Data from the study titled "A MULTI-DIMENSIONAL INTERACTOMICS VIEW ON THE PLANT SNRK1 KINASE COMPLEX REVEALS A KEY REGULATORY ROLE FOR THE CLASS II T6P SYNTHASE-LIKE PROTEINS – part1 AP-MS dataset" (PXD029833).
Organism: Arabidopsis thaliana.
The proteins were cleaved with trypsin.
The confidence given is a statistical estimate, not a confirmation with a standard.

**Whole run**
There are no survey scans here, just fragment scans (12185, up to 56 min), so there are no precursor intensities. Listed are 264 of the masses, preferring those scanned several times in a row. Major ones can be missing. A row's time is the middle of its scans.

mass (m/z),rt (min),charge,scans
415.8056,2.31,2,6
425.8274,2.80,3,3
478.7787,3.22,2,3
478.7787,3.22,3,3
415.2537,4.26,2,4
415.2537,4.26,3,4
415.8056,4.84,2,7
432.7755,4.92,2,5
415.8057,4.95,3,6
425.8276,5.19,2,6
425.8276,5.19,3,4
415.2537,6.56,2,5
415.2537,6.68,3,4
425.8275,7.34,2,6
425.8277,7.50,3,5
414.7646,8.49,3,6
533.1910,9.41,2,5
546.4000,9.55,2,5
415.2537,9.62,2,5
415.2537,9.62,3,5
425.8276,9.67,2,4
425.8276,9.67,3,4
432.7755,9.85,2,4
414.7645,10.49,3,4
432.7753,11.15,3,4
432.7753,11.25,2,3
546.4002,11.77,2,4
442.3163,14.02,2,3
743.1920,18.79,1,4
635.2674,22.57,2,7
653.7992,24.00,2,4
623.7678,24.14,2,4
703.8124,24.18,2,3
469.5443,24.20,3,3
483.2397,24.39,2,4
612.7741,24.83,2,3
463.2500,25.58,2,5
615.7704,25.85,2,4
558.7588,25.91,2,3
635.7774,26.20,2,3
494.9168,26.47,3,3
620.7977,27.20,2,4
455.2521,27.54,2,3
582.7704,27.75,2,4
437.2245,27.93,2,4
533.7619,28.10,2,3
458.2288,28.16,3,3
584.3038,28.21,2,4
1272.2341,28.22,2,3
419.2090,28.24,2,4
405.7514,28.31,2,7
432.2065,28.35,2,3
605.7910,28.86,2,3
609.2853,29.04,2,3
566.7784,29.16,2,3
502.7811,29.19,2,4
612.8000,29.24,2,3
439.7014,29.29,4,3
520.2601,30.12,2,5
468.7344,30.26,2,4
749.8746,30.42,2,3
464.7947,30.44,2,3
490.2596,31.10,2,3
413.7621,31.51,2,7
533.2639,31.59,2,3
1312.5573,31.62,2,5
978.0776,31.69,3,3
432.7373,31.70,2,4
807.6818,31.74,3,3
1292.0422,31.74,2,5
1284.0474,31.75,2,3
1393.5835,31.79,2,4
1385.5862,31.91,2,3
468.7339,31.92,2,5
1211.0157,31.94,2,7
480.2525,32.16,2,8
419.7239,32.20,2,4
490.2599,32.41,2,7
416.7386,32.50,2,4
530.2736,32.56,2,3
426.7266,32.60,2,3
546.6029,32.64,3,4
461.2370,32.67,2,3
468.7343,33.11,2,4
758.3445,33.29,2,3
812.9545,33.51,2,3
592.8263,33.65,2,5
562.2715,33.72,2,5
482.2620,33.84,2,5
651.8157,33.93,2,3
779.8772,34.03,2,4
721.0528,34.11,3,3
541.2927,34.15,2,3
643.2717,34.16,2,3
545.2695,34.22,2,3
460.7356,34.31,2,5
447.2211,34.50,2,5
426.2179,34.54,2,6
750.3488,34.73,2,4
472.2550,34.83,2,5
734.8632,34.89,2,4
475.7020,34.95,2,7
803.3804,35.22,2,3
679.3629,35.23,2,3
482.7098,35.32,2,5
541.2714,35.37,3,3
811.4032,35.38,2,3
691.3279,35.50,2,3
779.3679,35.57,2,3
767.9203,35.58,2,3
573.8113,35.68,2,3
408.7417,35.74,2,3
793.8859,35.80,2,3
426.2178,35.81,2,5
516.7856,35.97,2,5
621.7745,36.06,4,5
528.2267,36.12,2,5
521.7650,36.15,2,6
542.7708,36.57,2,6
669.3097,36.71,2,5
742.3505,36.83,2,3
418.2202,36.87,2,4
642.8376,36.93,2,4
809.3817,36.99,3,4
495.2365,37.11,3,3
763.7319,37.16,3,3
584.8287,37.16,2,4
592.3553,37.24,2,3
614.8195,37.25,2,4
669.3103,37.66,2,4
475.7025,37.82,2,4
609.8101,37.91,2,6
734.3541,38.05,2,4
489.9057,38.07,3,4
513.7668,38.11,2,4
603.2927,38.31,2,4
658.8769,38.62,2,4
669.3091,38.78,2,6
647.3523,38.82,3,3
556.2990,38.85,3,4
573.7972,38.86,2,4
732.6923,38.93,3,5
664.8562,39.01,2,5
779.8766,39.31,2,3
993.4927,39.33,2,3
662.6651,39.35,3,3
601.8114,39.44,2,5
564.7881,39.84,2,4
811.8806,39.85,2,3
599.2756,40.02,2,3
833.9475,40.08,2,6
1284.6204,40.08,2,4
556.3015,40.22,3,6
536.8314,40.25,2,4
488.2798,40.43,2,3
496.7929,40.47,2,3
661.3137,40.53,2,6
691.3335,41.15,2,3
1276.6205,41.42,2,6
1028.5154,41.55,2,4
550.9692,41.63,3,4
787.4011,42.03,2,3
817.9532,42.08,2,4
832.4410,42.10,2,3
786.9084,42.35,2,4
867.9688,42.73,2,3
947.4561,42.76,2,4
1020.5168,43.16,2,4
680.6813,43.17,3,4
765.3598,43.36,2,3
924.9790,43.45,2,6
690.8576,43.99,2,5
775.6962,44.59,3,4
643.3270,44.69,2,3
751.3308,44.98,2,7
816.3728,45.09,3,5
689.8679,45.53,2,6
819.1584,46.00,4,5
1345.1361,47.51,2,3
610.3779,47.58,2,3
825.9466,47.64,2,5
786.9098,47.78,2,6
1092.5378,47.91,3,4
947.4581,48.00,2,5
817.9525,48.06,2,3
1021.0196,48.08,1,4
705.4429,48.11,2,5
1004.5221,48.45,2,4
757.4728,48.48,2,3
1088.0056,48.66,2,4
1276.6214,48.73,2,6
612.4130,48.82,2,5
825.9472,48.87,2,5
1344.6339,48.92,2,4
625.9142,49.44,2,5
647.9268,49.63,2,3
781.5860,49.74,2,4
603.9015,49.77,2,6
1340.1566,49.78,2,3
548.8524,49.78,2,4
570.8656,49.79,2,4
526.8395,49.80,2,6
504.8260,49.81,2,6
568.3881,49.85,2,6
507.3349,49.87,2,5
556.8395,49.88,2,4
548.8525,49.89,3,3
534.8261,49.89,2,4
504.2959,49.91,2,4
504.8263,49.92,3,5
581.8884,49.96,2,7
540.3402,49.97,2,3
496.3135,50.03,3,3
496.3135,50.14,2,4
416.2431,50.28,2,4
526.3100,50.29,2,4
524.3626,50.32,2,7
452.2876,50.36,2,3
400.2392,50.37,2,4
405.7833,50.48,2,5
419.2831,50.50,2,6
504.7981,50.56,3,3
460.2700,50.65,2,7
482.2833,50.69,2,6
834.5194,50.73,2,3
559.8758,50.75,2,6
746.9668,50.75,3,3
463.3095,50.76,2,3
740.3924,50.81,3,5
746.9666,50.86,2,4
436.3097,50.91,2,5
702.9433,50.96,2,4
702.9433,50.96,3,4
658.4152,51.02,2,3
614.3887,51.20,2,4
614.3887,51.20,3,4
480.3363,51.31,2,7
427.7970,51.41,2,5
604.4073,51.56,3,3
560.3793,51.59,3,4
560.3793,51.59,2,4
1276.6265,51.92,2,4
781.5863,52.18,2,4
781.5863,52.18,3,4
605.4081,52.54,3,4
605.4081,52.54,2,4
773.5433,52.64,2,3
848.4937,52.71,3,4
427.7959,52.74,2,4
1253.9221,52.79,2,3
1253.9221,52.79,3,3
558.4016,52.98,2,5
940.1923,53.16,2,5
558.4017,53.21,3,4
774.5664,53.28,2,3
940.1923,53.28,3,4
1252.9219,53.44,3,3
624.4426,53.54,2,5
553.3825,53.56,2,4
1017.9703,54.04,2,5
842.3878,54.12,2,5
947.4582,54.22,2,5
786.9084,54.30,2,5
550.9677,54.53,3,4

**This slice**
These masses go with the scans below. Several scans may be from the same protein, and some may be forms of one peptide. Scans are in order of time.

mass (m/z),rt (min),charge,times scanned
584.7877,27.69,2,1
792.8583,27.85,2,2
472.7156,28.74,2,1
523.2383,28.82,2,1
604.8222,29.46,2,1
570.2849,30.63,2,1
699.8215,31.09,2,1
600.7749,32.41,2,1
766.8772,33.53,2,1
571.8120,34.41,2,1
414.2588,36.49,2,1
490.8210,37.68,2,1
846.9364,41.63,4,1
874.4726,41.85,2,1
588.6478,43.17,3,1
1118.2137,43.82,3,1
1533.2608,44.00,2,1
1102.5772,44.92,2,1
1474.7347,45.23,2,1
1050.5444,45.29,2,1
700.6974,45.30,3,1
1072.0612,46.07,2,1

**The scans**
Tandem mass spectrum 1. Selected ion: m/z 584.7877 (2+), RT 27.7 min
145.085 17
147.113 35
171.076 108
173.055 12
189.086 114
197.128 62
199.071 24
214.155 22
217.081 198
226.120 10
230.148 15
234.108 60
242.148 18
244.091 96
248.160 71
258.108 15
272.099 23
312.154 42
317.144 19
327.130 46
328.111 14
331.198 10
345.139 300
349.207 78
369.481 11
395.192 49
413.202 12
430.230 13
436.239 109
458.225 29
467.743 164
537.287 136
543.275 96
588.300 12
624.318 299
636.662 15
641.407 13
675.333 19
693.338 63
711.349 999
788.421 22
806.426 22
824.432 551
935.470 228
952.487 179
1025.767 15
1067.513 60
Shortlist:
  TDQLSSTSTTK [99%]
From: Chorismate synthase (CBE1, Q56YR0)
Assignments:
y1 147.113
a2 189.086
b2-H2O 199.071
int(QL-CO) 214.155
b2 217.081
y2-H2O 230.148
int(QL) 242.148
int(DQ) 244.091
y2 248.160
a3 317.144
b3-H2O 327.130
b3-NH3 328.111
y3-H2O 331.198
b3 345.139
y3 349.207
a4 430.230
y4 436.239
b4 458.225
y9-H2O(2+) 467.743
y5 537.287
y6 624.318
y7-H2O 693.338
y7 711.349
y8-H2O 806.426
y8 824.432
y9-NH3 935.470
y9 952.487
y10 1067.513

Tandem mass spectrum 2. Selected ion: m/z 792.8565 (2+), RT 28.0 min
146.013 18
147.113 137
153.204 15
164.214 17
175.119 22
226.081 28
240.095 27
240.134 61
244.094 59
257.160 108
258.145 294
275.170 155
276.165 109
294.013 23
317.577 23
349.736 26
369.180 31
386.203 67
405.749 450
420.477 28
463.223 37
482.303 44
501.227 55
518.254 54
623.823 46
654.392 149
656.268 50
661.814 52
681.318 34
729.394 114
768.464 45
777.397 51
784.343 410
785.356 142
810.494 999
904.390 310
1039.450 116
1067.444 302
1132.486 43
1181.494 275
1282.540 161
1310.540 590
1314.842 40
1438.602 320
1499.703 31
Shortlist:
  FDRENQNYNEQK [99%]
From: hypothetical protein (AT9943_LOCUS18664, A0A7G2F6T4)
Assignments:
y1 147.113
int(EN-H2O) 226.081
int(EN) 244.094
y2-H2O 257.160
y2-NH3 258.145
y2 275.170
y3-H2O 386.203
y4-NH3 501.227
y4 518.254
y10(2+) 661.814
y5 681.318
p-NH3(2+) 784.343
b7 904.390
a8 1039.450
b8 1067.444
b9 1181.494
a10 1282.540
b10 1310.540
b11 1438.602

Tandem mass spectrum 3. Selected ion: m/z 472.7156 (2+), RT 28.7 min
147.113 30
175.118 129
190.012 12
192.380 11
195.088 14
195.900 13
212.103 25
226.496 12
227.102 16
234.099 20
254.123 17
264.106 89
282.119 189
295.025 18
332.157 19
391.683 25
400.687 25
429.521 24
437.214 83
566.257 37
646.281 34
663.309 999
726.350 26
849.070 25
Shortlist:
  SGHPEFDR [99%]
From: Chorismate synthase (CBE1, Q56YR0)
Assignments:
y1 175.118
int(GH) 195.088
int(PE) 227.102
a3 254.123
b3-H2O 264.106
b3 282.119
y5(2+) 332.157
y6-H2O(2+) 391.683
y6(2+) 400.687
y3 437.214
y4 566.257
y5-NH3 646.281
y5 663.309

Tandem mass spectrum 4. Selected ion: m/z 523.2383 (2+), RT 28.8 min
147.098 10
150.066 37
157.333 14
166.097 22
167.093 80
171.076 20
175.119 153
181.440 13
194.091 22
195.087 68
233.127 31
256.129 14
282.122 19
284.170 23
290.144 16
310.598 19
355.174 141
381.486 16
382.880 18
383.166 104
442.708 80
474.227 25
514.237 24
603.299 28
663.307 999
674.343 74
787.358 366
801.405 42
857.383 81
Compared with scan 3, this peptide measures about 101.05 Da heavier. The peaks in common include that scan's y1 and y5. Moved by the same mass: that scan's b3 to 383.166 (b4 here).
Shortlist:
  TSGHPEFDR [98%]
From: Chorismate synthase (CBE1, Q56YR0)
Assignments:
int(GH-CO) 167.093
b2-H2O 171.076
y1 175.119
int(GH) 195.087
y2 290.144
b4 383.166
p-H2O(2+) 514.237
y5 663.307
y7 857.383

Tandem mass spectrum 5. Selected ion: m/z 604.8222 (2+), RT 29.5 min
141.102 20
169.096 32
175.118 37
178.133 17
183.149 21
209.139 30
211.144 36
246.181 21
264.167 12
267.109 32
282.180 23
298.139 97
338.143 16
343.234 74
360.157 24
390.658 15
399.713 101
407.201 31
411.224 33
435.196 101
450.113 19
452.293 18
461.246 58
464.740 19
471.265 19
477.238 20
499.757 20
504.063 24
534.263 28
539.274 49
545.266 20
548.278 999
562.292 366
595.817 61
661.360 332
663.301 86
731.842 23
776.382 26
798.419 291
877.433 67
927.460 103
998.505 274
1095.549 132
Shortlist:
  IPAEHVTATNR [99%]
From: hypothetical protein (AT9943_LOCUS18664, A0A7G2F6T4)
Assignments:
int(PA-CO) 141.102
int(PA) 169.096
y1 175.118
a2 183.149
b2 211.144
b3-H2O 264.167
int(EH) 267.109
b3 282.180
int(PAE) 298.139
int(AEH) 338.143
y7(2+) 399.713
b4 411.224
int(PAEH) 435.196
y4 461.246
y9(2+) 499.757
int(PAEHV) 534.263
y10-H2O(2+) 539.274
y5-NH3 545.266
b5 548.278
y5 562.292
p-H2O(2+) 595.817
y6 661.360
y7 798.419
y8 927.460
y9 998.505
y10 1095.549

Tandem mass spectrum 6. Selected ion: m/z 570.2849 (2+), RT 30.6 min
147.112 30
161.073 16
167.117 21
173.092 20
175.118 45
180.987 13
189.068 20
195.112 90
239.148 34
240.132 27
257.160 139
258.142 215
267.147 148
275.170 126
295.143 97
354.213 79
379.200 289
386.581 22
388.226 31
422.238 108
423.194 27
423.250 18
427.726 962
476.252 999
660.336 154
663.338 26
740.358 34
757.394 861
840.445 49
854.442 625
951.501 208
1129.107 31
Shortlist:
  GMPPPGSQVNR [99%]
From: Chorismate synthase (CBE1, Q56YR0)
Assignments:
a2 161.073
int(PP-CO) 167.117
y1 175.118
b2 189.068
int(PP) 195.112
y7(2+) 379.200
y3 388.226
y8(2+) 427.726
y9(2+) 476.252
y6 660.336
y7-NH3 740.358
y7 757.394
y8 854.442
y9 951.501

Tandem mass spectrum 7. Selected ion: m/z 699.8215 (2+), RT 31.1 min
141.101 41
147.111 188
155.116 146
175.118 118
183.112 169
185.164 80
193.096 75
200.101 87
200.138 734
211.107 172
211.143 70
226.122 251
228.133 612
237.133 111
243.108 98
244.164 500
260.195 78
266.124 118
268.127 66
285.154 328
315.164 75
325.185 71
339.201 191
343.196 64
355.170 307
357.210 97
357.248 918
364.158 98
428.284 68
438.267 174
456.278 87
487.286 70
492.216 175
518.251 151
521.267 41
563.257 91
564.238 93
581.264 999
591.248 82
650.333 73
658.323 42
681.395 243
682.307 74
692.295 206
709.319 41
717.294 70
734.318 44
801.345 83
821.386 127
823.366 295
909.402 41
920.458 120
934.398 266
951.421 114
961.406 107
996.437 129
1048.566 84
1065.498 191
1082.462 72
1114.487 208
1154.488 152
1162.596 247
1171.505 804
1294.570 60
Shortlist:
  NLGYQNQPEHQA [99%]
From: Protein transport protein SEC23 B (SEC23B, Q8H0S3)
Assignments:
y2-H2O 200.101
a2 200.138
b2-NH3 211.107
b2 228.133
int(QN) 243.108
int(HQ) 266.124
b3-NH3 268.127
b3 285.154
y3 355.170
int(PEH) 364.158
int(QPEH) 492.216
y5-H2O 563.257
y5-NH3 564.238
y5 581.264
y6-NH3 692.295
y6 709.319
b7-NH3 801.345
y7 823.366
y8-NH3 934.398
y8 951.421
y9 1114.487
y10-NH3 1154.488
y10 1171.505

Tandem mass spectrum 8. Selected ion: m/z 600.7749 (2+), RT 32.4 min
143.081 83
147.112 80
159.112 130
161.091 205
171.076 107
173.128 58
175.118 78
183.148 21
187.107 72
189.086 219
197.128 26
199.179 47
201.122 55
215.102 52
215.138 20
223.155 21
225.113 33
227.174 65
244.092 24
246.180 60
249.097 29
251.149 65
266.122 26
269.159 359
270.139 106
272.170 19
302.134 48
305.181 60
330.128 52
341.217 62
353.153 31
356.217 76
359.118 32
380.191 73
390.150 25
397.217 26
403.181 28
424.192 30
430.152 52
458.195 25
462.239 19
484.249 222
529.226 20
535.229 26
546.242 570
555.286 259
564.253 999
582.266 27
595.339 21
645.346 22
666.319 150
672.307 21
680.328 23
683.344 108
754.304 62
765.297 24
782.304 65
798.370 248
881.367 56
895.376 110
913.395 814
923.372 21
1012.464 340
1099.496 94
Shortlist:
  TSVDDQASQHL [99%]
From: Chorismate synthase (CBE1, Q56YR0)
Assignments:
int(SV-CO) 159.112
a2 161.091
b2-H2O 171.076
int(SV) 187.107
b2 189.086
int(VD) 215.102
int(DQ) 244.092
y2-H2O 251.149
int(QH) 266.122
y2 269.159
int(SVD) 302.134
int(VDD) 330.128
int(SQH) 353.153
int(DDQ) 359.118
y3-NH3 380.191
y3 397.217
b4 403.181
int(ASQH) 424.192
int(DDQA) 430.152
y4 484.249
b10(2+) 535.229
y5 555.286
y6-NH3 666.319
y6 683.344
y7 798.370
y8 913.395
y9 1012.464
y10 1099.496

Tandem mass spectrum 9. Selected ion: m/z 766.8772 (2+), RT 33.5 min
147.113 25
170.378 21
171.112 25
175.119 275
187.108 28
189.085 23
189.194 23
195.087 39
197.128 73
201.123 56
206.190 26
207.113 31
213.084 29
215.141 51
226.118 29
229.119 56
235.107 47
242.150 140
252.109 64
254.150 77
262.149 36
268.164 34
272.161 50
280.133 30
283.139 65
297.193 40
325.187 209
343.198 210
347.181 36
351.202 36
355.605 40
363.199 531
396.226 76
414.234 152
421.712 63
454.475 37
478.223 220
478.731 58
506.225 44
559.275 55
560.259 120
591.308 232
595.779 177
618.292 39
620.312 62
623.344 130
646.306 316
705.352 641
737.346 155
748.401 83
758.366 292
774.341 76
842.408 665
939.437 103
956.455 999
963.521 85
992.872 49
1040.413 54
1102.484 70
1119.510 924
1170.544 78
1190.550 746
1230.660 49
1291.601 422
Shortlist:
  AGLTAYNHNLDTSR [99%]
From: Biotin synthase, mitochondrial (BIO2, P54967)
Assignments:
int(GL) 171.112
y1 175.119
int(TS) 189.085
int(LT-H2O) 197.128
int(LD-CO) 201.123
int(AY-CO) 207.113
int(LT) 215.141
int(LD) 229.119
int(AY) 235.107
b3 242.150
int(NH) 252.109
int(GLT-H2O) 254.150
y2 262.149
int(GLT) 272.161
b4-H2O 325.187
b4 343.198
y3 363.199
b5-H2O 396.226
b5 414.234
y7(2+) 421.712
y4 478.223
y8(2+) 478.731
y9(2+) 560.259
y5 591.308
y10(2+) 595.779
y11(2+) 646.306
y6 705.352
p-NH3(2+) 758.366
y7 842.408
y8-NH3 939.437
y8 956.455
y9-NH3 1102.484
y9 1119.510
b11 1170.544
y10 1190.550
y11 1291.601

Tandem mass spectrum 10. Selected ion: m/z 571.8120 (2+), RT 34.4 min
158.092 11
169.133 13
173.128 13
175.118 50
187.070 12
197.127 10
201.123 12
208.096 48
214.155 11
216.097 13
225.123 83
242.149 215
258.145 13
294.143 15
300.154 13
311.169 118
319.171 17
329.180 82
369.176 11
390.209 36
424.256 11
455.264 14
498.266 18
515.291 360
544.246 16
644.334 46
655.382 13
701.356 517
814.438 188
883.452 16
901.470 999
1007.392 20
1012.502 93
Shortlist:
  LQSIGEPVSGR [99%]
From: Chorismate synthase (CBE1, Q56YR0)
Assignments:
y1-NH3 158.092
int(PV-CO) 169.133
int(SI-CO) 173.128
y1 175.118
int(GE) 187.070
int(PV) 197.127
int(SI) 201.123
a2 214.155
int(QS) 216.097
b2-NH3 225.123
b2 242.149
int(SIG) 258.145
int(IGE) 300.154
b3-H2O 311.169
y3 319.171
b3 329.180
b4-H2O 424.256
y5-NH3 498.266
y5 515.291
y6 644.334
y7 701.356
y8 814.438
y9-H2O 883.452
y9 901.470
y10-NH3 1012.502

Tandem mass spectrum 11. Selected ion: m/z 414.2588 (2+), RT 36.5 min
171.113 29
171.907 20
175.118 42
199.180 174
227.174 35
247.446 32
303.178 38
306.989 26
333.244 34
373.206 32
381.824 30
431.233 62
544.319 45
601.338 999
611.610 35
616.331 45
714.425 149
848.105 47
Shortlist:
  LLGIQQR [99%]
From: Chorismate synthase (CBE1, Q56YR0)
Assignments:
int(LG) 171.113
y1 175.118
a2 199.180
b2 227.174
y2 303.178
y3 431.233
y4 544.319
y5 601.338
y6 714.425

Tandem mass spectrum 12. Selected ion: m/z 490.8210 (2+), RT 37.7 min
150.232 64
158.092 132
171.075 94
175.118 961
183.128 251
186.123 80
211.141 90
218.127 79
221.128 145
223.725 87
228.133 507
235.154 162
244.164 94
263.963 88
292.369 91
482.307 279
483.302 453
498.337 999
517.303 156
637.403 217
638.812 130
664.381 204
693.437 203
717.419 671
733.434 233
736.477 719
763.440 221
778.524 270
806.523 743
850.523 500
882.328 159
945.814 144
Shortlist:
  LNVRPLLR [95%]
From: 110 kDa U5 small nuclear ribonucleoprotein component CLO (CLO, Q9LNC5) (or a close relative)
Assignments:
y1-NH3 158.092
y1 175.118
b2 228.133
p-NH3(2+) 482.307
b4 483.302
y4 498.337
b6 693.437
y6-NH3 736.477
a7 778.524
b7 806.523
y7-NH3 850.523

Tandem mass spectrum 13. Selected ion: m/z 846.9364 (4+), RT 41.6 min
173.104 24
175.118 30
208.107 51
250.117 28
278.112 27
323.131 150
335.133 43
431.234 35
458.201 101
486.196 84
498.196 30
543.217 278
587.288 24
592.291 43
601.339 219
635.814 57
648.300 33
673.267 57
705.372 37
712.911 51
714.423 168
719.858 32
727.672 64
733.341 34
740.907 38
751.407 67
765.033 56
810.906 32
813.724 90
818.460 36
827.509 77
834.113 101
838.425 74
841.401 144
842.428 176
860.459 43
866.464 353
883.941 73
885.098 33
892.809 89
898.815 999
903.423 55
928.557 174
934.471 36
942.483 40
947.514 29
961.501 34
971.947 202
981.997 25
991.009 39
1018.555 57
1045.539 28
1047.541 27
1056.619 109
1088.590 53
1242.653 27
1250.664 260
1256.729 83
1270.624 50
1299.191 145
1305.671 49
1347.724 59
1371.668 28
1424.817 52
Shortlist:
  QPNYGMPPPGSQVNR[Methyl]GEHPASLQTLLGIQQR [25%]
  QPNYGMPPPGSQVNRGE[Methyl]HPASLQTLLGIQQR [10%]
The doubt is over which residue is modified.
From: Chorismate synthase (CBE1, Q56YR0), if the peptide is right
Assignments for the leading candidate:
y1 175.118
b2-H2O 208.107
int(NY-CO) 250.117
int(NY) 278.112
b3-NH3 323.131
int(NYG) 335.133
y3 431.234
b4-NH3 486.196
b5-NH3 543.217
y5 601.339
b6-H2O 673.267
y13(2+) 712.911
y6 714.423
y7 827.509
y23(3+) 834.113
p-H2O(4+) 842.428
y24(3+) 866.464
y25(3+) 898.815
b17-H2O(2+) 903.423
y8 928.557
y27(3+) 961.501
b18-H2O(2+) 971.947
y9 1056.619
y23(2+) 1250.664
y11 1256.729
y24(2+) 1299.191
y25(2+) 1347.724
y13 1424.817

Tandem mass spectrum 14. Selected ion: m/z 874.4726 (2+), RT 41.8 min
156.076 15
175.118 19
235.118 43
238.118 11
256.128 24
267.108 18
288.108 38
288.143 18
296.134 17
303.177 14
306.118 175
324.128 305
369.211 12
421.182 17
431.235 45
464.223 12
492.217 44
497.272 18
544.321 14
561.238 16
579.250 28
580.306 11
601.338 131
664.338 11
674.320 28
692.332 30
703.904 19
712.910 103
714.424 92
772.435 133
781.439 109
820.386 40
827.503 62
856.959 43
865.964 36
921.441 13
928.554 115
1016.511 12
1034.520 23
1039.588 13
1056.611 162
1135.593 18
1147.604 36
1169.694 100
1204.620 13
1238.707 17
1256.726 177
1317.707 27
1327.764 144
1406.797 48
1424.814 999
Compared with scan 11, the neutral mass is about 920.43 Da heavier. Shared peaks include scan 11's y1, y2, y3, y4, y5 and y6. Shifted by that mass: scan 11's b2 to 1147.604 (b11 here).
Shortlist:
  GEHPASLQTLLGIQQR [99%]
From: Chorismate synthase (CBE1, Q56YR0)
Assignments:
y1 175.118
int(HP) 235.118
int(PAS-H2O) 238.118
int(PAS) 256.128
int(EH) 267.108
a3 296.134
y2 303.177
b3-H2O 306.118
b3 324.128
int(PASL) 369.211
b4 421.182
y3 431.235
a5 464.223
b5 492.217
int(PASLQ) 497.272
y4 544.321
b6-H2O 561.238
b6 579.250
y5 601.338
a7 664.338
b7-H2O 674.320
b7 692.332
y13-H2O(2+) 703.904
y13(2+) 712.910
y6 714.424
y14-H2O(2+) 772.435
y14(2+) 781.439
b8 820.386
y7 827.503
p-NH3(2+) 865.964
b9 921.441
y8 928.554
b10-H2O 1016.511
b10 1034.520
y9-NH3 1039.588
y9 1056.611
b11 1147.604
y10 1169.694
b12 1204.620
y11-H2O 1238.707
y11 1256.726
b13 1317.707
y12 1327.764
y13-H2O 1406.797
y13 1424.814

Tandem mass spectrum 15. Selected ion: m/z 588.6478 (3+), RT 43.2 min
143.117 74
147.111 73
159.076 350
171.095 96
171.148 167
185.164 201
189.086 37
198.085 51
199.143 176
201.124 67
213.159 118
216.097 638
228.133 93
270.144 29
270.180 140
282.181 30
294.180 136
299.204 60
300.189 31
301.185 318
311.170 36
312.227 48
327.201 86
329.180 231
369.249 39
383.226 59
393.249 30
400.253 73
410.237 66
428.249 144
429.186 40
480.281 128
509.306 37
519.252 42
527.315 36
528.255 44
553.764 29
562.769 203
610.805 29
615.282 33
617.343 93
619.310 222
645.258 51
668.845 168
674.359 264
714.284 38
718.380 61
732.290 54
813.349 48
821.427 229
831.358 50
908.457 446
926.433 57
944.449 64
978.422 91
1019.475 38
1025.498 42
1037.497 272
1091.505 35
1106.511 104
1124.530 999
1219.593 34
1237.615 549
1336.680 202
Shortlist:
  TGGLVVLSESFGHSVFK [99%]
From: Protein transport protein SEC23 B (SEC23B, Q8H0S3) (or a close relative)
Assignments:
y1 147.111
b2 159.076
int(VV-CO) 171.148
int(LV-CO) 185.164
b3-H2O 198.085
int(VV) 199.143
int(LS) 201.124
int(LV) 213.159
b3 216.097
int(GGL) 228.133
int(GLV) 270.180
int(VLS-H2O) 282.181
y2 294.180
int(VLS) 300.189
a4 301.185
b4-H2O 311.170
int(LVV) 312.227
int(GGLV) 327.201
b4 329.180
int(GLVV) 369.249
y3 393.249
a5 400.253
b5-H2O 410.237
b5 428.249
int(SFGH) 429.186
y4 480.281
b6-H2O 509.306
y9(2+) 519.252
b6 527.315
y10-H2O(2+) 553.764
y10(2+) 562.769
y5 617.343
y11(2+) 619.310
y12(2+) 668.845
y6 674.359
y13(2+) 718.380
y7 821.427
y8 908.457
y9 1037.497
y10-H2O 1106.511
y10 1124.530
y11-H2O 1219.593
y11 1237.615
y12 1336.680

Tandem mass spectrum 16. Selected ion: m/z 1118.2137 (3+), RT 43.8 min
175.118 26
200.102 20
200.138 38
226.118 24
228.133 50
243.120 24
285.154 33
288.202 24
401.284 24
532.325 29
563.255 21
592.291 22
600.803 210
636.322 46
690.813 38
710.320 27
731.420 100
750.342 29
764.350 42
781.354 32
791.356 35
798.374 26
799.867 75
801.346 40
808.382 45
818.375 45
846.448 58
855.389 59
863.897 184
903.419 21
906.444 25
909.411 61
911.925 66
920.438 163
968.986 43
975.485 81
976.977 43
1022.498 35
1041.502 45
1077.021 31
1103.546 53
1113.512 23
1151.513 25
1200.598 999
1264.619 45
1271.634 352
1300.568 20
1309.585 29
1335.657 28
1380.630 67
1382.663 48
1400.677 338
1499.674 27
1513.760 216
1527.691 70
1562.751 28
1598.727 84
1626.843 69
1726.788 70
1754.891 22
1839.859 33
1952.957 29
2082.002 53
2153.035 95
Shortlist:
  NLGYQNQPEHQAFAQLLEAPQEDAQMIIR [99%]
From: Protein transport protein SEC23 B (SEC23B, Q8H0S3)
Assignments:
y1 175.118
int(QA) 200.102
a2 200.138
int(QP) 226.118
b2 228.133
b3 285.154
y2 288.202
y3 401.284
y4 532.325
int(PEHQA) 563.255
y10-NH3(2+) 592.291
y10(2+) 600.803
y11(2+) 636.322
b12(2+) 690.813
int(PEHQAF) 710.320
y6 731.420
b13(2+) 764.350
b14-NH3(2+) 791.356
b14(2+) 799.867
b7-NH3 801.346
b7 818.375
y7 846.448
b15-NH3(2+) 855.389
b15(2+) 863.897
b16-NH3(2+) 911.925
b16(2+) 920.438
y8 975.485
b17(2+) 976.977
b18(2+) 1041.502
b19(2+) 1077.021
y9 1103.546
y10 1200.598
y11 1271.634
b11 1309.585
b12 1380.630
y12-H2O 1382.663
y12 1400.677
y13 1513.760
b13 1527.691
b14 1598.727
y14 1626.843
b15 1726.788
y15 1754.891
b16 1839.859
b17 1952.957
b18 2082.002
b19 2153.035

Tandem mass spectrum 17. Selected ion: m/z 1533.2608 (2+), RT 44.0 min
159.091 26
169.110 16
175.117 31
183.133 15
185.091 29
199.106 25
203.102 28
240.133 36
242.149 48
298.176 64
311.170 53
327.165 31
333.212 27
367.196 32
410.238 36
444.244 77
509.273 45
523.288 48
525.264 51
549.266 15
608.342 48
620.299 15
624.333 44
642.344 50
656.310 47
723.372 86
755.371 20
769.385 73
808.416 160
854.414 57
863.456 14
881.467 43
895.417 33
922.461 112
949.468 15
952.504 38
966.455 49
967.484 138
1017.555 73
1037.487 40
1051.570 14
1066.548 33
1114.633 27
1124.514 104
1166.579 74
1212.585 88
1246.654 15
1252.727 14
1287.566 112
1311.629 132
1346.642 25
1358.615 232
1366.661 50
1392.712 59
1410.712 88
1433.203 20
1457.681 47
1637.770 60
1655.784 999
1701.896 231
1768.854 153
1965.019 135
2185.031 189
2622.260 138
Shortlist:
  TTLQPTPAAAVDMLPTVAYSDNPSTSFAAK [99%]
From: Flowering time control protein FY (FY, Q6NLV4)
Assignments:
b2-H2O 185.091
int(PT) 199.106
b2 203.102
int(PAA) 240.133
int(LQ) 242.149
b3-H2O 298.176
int(PAAA) 311.170
int(QPT) 327.165
int(PTPA) 367.196
int(PAAAV) 410.238
b4 444.244
int(PTPAAA) 509.273
y5 523.288
int(PAAAVD) 525.264
y6 624.333
b6 642.344
y8 808.416
b9-H2O 863.456
b9 881.467
y9 922.461
b10 952.504
y10 1037.487
b11 1051.570
y11 1124.514
y24(2+) 1212.585
y12 1287.566
y26(2+) 1311.629
y13 1358.615
y27-H2O(2+) 1366.661
b14-H2O 1392.712
b14 1410.712
y14 1457.681
y16-H2O 1637.770
y16 1655.784
y17 1768.854
y21 2185.031
y26 2622.260

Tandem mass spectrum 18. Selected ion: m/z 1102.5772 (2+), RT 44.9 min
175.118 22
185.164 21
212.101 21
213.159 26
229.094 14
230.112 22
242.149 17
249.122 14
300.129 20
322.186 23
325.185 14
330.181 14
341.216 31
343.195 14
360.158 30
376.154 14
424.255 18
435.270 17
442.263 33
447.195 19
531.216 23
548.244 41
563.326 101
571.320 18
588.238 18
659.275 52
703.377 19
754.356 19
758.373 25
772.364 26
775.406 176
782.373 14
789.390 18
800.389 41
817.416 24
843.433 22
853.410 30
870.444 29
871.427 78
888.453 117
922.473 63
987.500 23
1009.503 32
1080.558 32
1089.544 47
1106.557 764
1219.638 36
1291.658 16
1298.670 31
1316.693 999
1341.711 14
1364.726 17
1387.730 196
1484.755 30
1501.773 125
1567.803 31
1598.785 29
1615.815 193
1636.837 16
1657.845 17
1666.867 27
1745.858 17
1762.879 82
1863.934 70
Shortlist:
  VLQTFNNAPIPSFPDQLFR [99%]
From: Polyadenylate-binding protein RBP45B (RBP45B, Q9SAB3)
Assignments:
y1 175.118
a2 185.164
int(QT-H2O) 212.101
b2 213.159
int(QT) 230.112
int(LQ) 242.149
int(TF) 249.122
int(NNA) 300.129
y2 322.186
int(LQT-H2O) 325.185
b3 341.216
int(LQT) 343.195
b4-H2O 424.255
y3 435.270
b4 442.263
int(FNNA) 447.195
y4 563.326
b5-H2O 571.320
b6 703.377
y6-NH3 758.373
y6 775.406
b7-NH3 800.389
b7 817.416
b8-H2O 870.444
b8-NH3 871.427
b8 888.453
y7 922.473
y17-H2O(2+) 987.500
y8 1009.503
y9 1106.557
y10 1219.638
y11 1316.693
y12 1387.730
y13-NH3 1484.755
y13 1501.773
y14-NH3 1598.785
y14 1615.815
y15-NH3 1745.858
y15 1762.879
y16 1863.934

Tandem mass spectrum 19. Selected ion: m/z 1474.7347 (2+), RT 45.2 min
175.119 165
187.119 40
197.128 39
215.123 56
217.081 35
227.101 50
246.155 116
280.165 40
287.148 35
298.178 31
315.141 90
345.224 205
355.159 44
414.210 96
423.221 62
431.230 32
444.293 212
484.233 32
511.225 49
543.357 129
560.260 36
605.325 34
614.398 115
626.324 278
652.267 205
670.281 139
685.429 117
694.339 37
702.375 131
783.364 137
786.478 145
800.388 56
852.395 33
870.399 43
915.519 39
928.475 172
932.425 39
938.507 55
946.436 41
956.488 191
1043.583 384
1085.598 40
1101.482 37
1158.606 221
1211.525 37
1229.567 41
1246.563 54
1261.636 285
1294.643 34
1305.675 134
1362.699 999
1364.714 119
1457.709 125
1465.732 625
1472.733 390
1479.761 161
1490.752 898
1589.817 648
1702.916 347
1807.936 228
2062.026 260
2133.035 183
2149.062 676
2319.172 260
Shortlist:
  QWVDTGLSTEELVQGFDQETAAVVVAR [99%]
From: Protein transport protein SEC23 B (SEC23B, Q8H0S3)
Assignments:
y1 175.119
int(DT) 217.081
y2 246.155
a2 287.148
b2 315.141
y3 345.224
b3 414.210
y4 444.293
b4-H2O 511.225
y5 543.357
y6 614.398
b6-NH3 670.281
y7 685.429
b7-NH3 783.364
y8 786.478
b7 800.388
b8-NH3 870.399
y9 915.519
y10 1043.583
y11 1158.606
b11 1246.563
y12 1305.675
y13 1362.699
p-H2O(2+) 1465.732
y14-H2O 1472.733
y14 1490.752
y15 1589.817
y16 1702.916
y19 2062.026
y20 2149.062
y22 2319.172

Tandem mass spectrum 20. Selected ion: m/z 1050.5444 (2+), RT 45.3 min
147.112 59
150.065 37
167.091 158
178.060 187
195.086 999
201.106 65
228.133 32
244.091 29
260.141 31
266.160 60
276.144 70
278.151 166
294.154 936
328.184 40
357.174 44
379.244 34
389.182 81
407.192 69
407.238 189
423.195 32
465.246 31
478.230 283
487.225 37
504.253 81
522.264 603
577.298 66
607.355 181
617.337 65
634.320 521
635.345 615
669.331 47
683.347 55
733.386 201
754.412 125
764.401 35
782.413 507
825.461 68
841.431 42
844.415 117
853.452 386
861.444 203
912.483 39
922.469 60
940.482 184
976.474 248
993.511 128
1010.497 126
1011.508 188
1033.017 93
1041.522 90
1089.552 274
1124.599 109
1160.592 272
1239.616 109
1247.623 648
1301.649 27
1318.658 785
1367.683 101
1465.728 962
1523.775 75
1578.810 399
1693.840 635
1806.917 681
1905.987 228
Shortlist:
  GHVLDLFASALDQVGVAEMK [99%]
From: Protein transport protein SEC23 B (SEC23B, Q8H0S3) (or a close relative)
Assignments:
y1 147.112
a2 167.091
b2 195.086
int(QV) 228.133
int(DQ) 244.091
y2-H2O 260.141
a3 266.160
b3-H2O 276.144
y2 278.151
b3 294.154
int(VLD) 328.184
int(LDQ) 357.174
a4 379.244
y3-H2O 389.182
y3 407.192
b4 407.238
int(HVLD) 465.246
y4 478.230
b5-H2O 504.253
b5 522.264
y5 577.298
a6 607.355
b6-H2O 617.337
y6 634.320
b6 635.345
y7 733.386
b7-H2O 764.401
b7 782.413
a8 825.461
y8-NH3 844.415
b8 853.452
y8 861.444
a9 912.483
b9-H2O 922.469
b9 940.482
y9 976.474
b10-H2O 993.511
p-H2O(2+) 1041.522
y10 1089.552
b11 1124.599
y11 1160.592
y12 1247.623
y13 1318.658
b13 1367.683
y14 1465.728
b15 1523.775
y15 1578.810
y16 1693.840
y17 1806.917
y18 1905.987

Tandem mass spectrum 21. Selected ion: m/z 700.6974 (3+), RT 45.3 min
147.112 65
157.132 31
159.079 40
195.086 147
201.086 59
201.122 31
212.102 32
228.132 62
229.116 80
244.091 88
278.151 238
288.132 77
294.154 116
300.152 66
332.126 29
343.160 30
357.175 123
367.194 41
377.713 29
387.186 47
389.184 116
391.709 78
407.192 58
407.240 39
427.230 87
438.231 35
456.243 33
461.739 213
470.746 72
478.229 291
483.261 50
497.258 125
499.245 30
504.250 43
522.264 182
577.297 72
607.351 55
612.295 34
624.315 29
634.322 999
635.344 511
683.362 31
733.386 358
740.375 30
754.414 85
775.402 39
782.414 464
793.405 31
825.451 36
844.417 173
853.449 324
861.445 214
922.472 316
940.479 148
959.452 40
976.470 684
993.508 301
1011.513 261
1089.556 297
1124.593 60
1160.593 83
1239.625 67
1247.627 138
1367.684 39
The same neutral mass as scan 20, at another charge and at about the same time. Recurring here: that scan's y5, y6, y7, y8, y9, y10, y11 and y12.
Shortlist:
  GHVLDLFASALDQVGVAEMK [99%]
From: Protein transport protein SEC23 B (SEC23B, Q8H0S3) (or a close relative)
Assignments:
y1 147.112
b2 195.086
int(AE) 201.086
int(LD-CO) 201.122
int(QV) 228.132
int(LD) 229.116
int(DQ) 244.091
y2 278.151
b3 294.154
int(ALD) 300.152
int(AEM) 332.126
int(DQV) 343.160
int(LDQ) 357.175
y7(2+) 367.194
int(SALD) 387.186
y3-H2O 389.184
b7(2+) 391.709
y3 407.192
b4 407.240
b8(2+) 427.230
int(LDQV) 456.243
b9-H2O(2+) 461.739
b9(2+) 470.746
y4 478.229
b10-H2O(2+) 497.258
b5-H2O 504.250
b5 522.264
y5 577.297
a6 607.351
y12(2+) 624.315
y6 634.322
b6 635.344
y7 733.386
a7 754.414
b7 782.414
a8 825.451
y8-NH3 844.417
b8 853.449
y8 861.445
b9-H2O 922.472
b9 940.479
y9-NH3 959.452
y9 976.470
b10-H2O 993.508
b10 1011.513
y10 1089.556
b11 1124.593
y11 1160.593
b12 1239.625
y12 1247.627
b13 1367.684

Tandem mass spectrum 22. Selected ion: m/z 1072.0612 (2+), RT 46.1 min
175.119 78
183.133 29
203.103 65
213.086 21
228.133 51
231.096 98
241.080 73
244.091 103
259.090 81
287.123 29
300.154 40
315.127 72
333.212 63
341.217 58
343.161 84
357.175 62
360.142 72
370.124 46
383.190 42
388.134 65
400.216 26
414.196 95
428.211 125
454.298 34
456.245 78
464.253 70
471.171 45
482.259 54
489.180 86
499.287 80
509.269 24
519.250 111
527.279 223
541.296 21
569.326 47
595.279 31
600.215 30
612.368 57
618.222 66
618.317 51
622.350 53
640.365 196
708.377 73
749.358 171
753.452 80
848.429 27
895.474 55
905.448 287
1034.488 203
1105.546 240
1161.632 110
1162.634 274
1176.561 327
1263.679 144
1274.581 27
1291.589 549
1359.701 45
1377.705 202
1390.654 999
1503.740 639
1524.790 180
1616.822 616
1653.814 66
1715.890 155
Shortlist:
  LADGAVLIVDAAEGVMVNTER [99%]
From: 110 kDa U5 small nuclear ribonucleoprotein component CLO (CLO, Q9LNC5)
Assignments:
y1 175.119
int(GAV) 228.133
int(ADG) 244.091
b3 300.154
int(ADGA) 315.127
int(GAVL) 341.217
int(DGAV) 343.161
b4 357.175
a5 400.216
b5 428.211
a6 499.287
b6-H2O 509.269
y4 519.250
b6 527.279
a7 612.368
y5 618.317
b7-H2O 622.350
b7 640.365
y6 749.358
b8 753.452
y7 848.429
y8 905.448
y9 1034.488
y11 1176.561
y12 1291.589
y13 1390.654
y14 1503.740
y15 1616.822
y16 1715.890
Looks chimeric with: TEEEEFNTGPLSVLMMSVK/2 at m/z 1071.01, with b2 231.096, y3 333.212, y4 464.253, b4 489.180, b5 618.222, y6 708.377, y11 1161.632

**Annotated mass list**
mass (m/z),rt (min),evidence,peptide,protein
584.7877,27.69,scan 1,TDQLSSTSTTK,CBE1
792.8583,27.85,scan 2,FDRENQNYNEQK,hypothetical protein (A0A7G2F6T4)
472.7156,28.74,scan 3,SGHPEFDR,CBE1
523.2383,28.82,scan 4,TSGHPEFDR,CBE1
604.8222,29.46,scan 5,IPAEHVTATNR,hypothetical protein (A0A7G2F6T4)
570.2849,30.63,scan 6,GMPPPGSQVNR,CBE1
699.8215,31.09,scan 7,NLGYQNQPEHQA,SEC23B
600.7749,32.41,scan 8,TSVDDQASQHL,CBE1
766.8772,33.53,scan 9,AGLTAYNHNLDTSR,BIO2
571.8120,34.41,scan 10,LQSIGEPVSGR,CBE1
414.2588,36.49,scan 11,LLGIQQR,CBE1
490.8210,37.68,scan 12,LNVRPLLR,CLO (or a close relative)
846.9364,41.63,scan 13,QPNYGMPPPGSQVNR[Methyl]GEHPASLQTLLGIQQR (only a guess),"CBE1, if the peptide is right"
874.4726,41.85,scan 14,GEHPASLQTLLGIQQR,CBE1
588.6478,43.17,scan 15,TGGLVVLSESFGHSVFK,SEC23B (or a close relative)
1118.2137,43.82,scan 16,NLGYQNQPEHQAFAQLLEAPQEDAQMIIR,SEC23B
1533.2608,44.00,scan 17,TTLQPTPAAAVDMLPTVAYSDNPSTSFAAK,FY
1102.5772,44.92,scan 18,VLQTFNNAPIPSFPDQLFR,RBP45B
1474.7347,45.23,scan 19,QWVDTGLSTEELVQGFDQETAAVVVAR,SEC23B
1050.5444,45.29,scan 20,GHVLDLFASALDQVGVAEMK,SEC23B (or a close relative)
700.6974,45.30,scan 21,GHVLDLFASALDQVGVAEMK,SEC23B (or a close relative)
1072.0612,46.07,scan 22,LADGAVLIVDAAEGVMVNTER,CLO

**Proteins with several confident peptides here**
- Scans 1, 3, 4, 6, 8, 10, 11 and 14: 8 peptides of Chorismate synthase (CBE1, Q56YR0). These scans cover residues 542-552, 602-612, 679-689, 860-868 and 932-958 of its 991 residues. Scan 13 may belong here too.
- Scans 2 and 5: 2 peptides of hypothetical protein (AT9943_LOCUS18664, A0A7G2F6T4). These scans cover residues 258-269 and 606-616 of its 966 residues.
- Scans 7, 15, 16, 19, 20 and 21: 5 peptides of Protein transport protein SEC23 B (SEC23B, Q8H0S3). These scans cover residues 362-381, 387-403, 523-549 and 690-718 of its 783 residues. 2 of the peptides could also come from a close relative.
- Scans 12 and 22: 2 peptides of 110 kDa U5 small nuclear ribonucleoprotein component CLO (CLO, Q9LNC5). These scans cover residues 232-252 and 424-431 of its 987 residues. 1 of the peptides could also come from a close relative.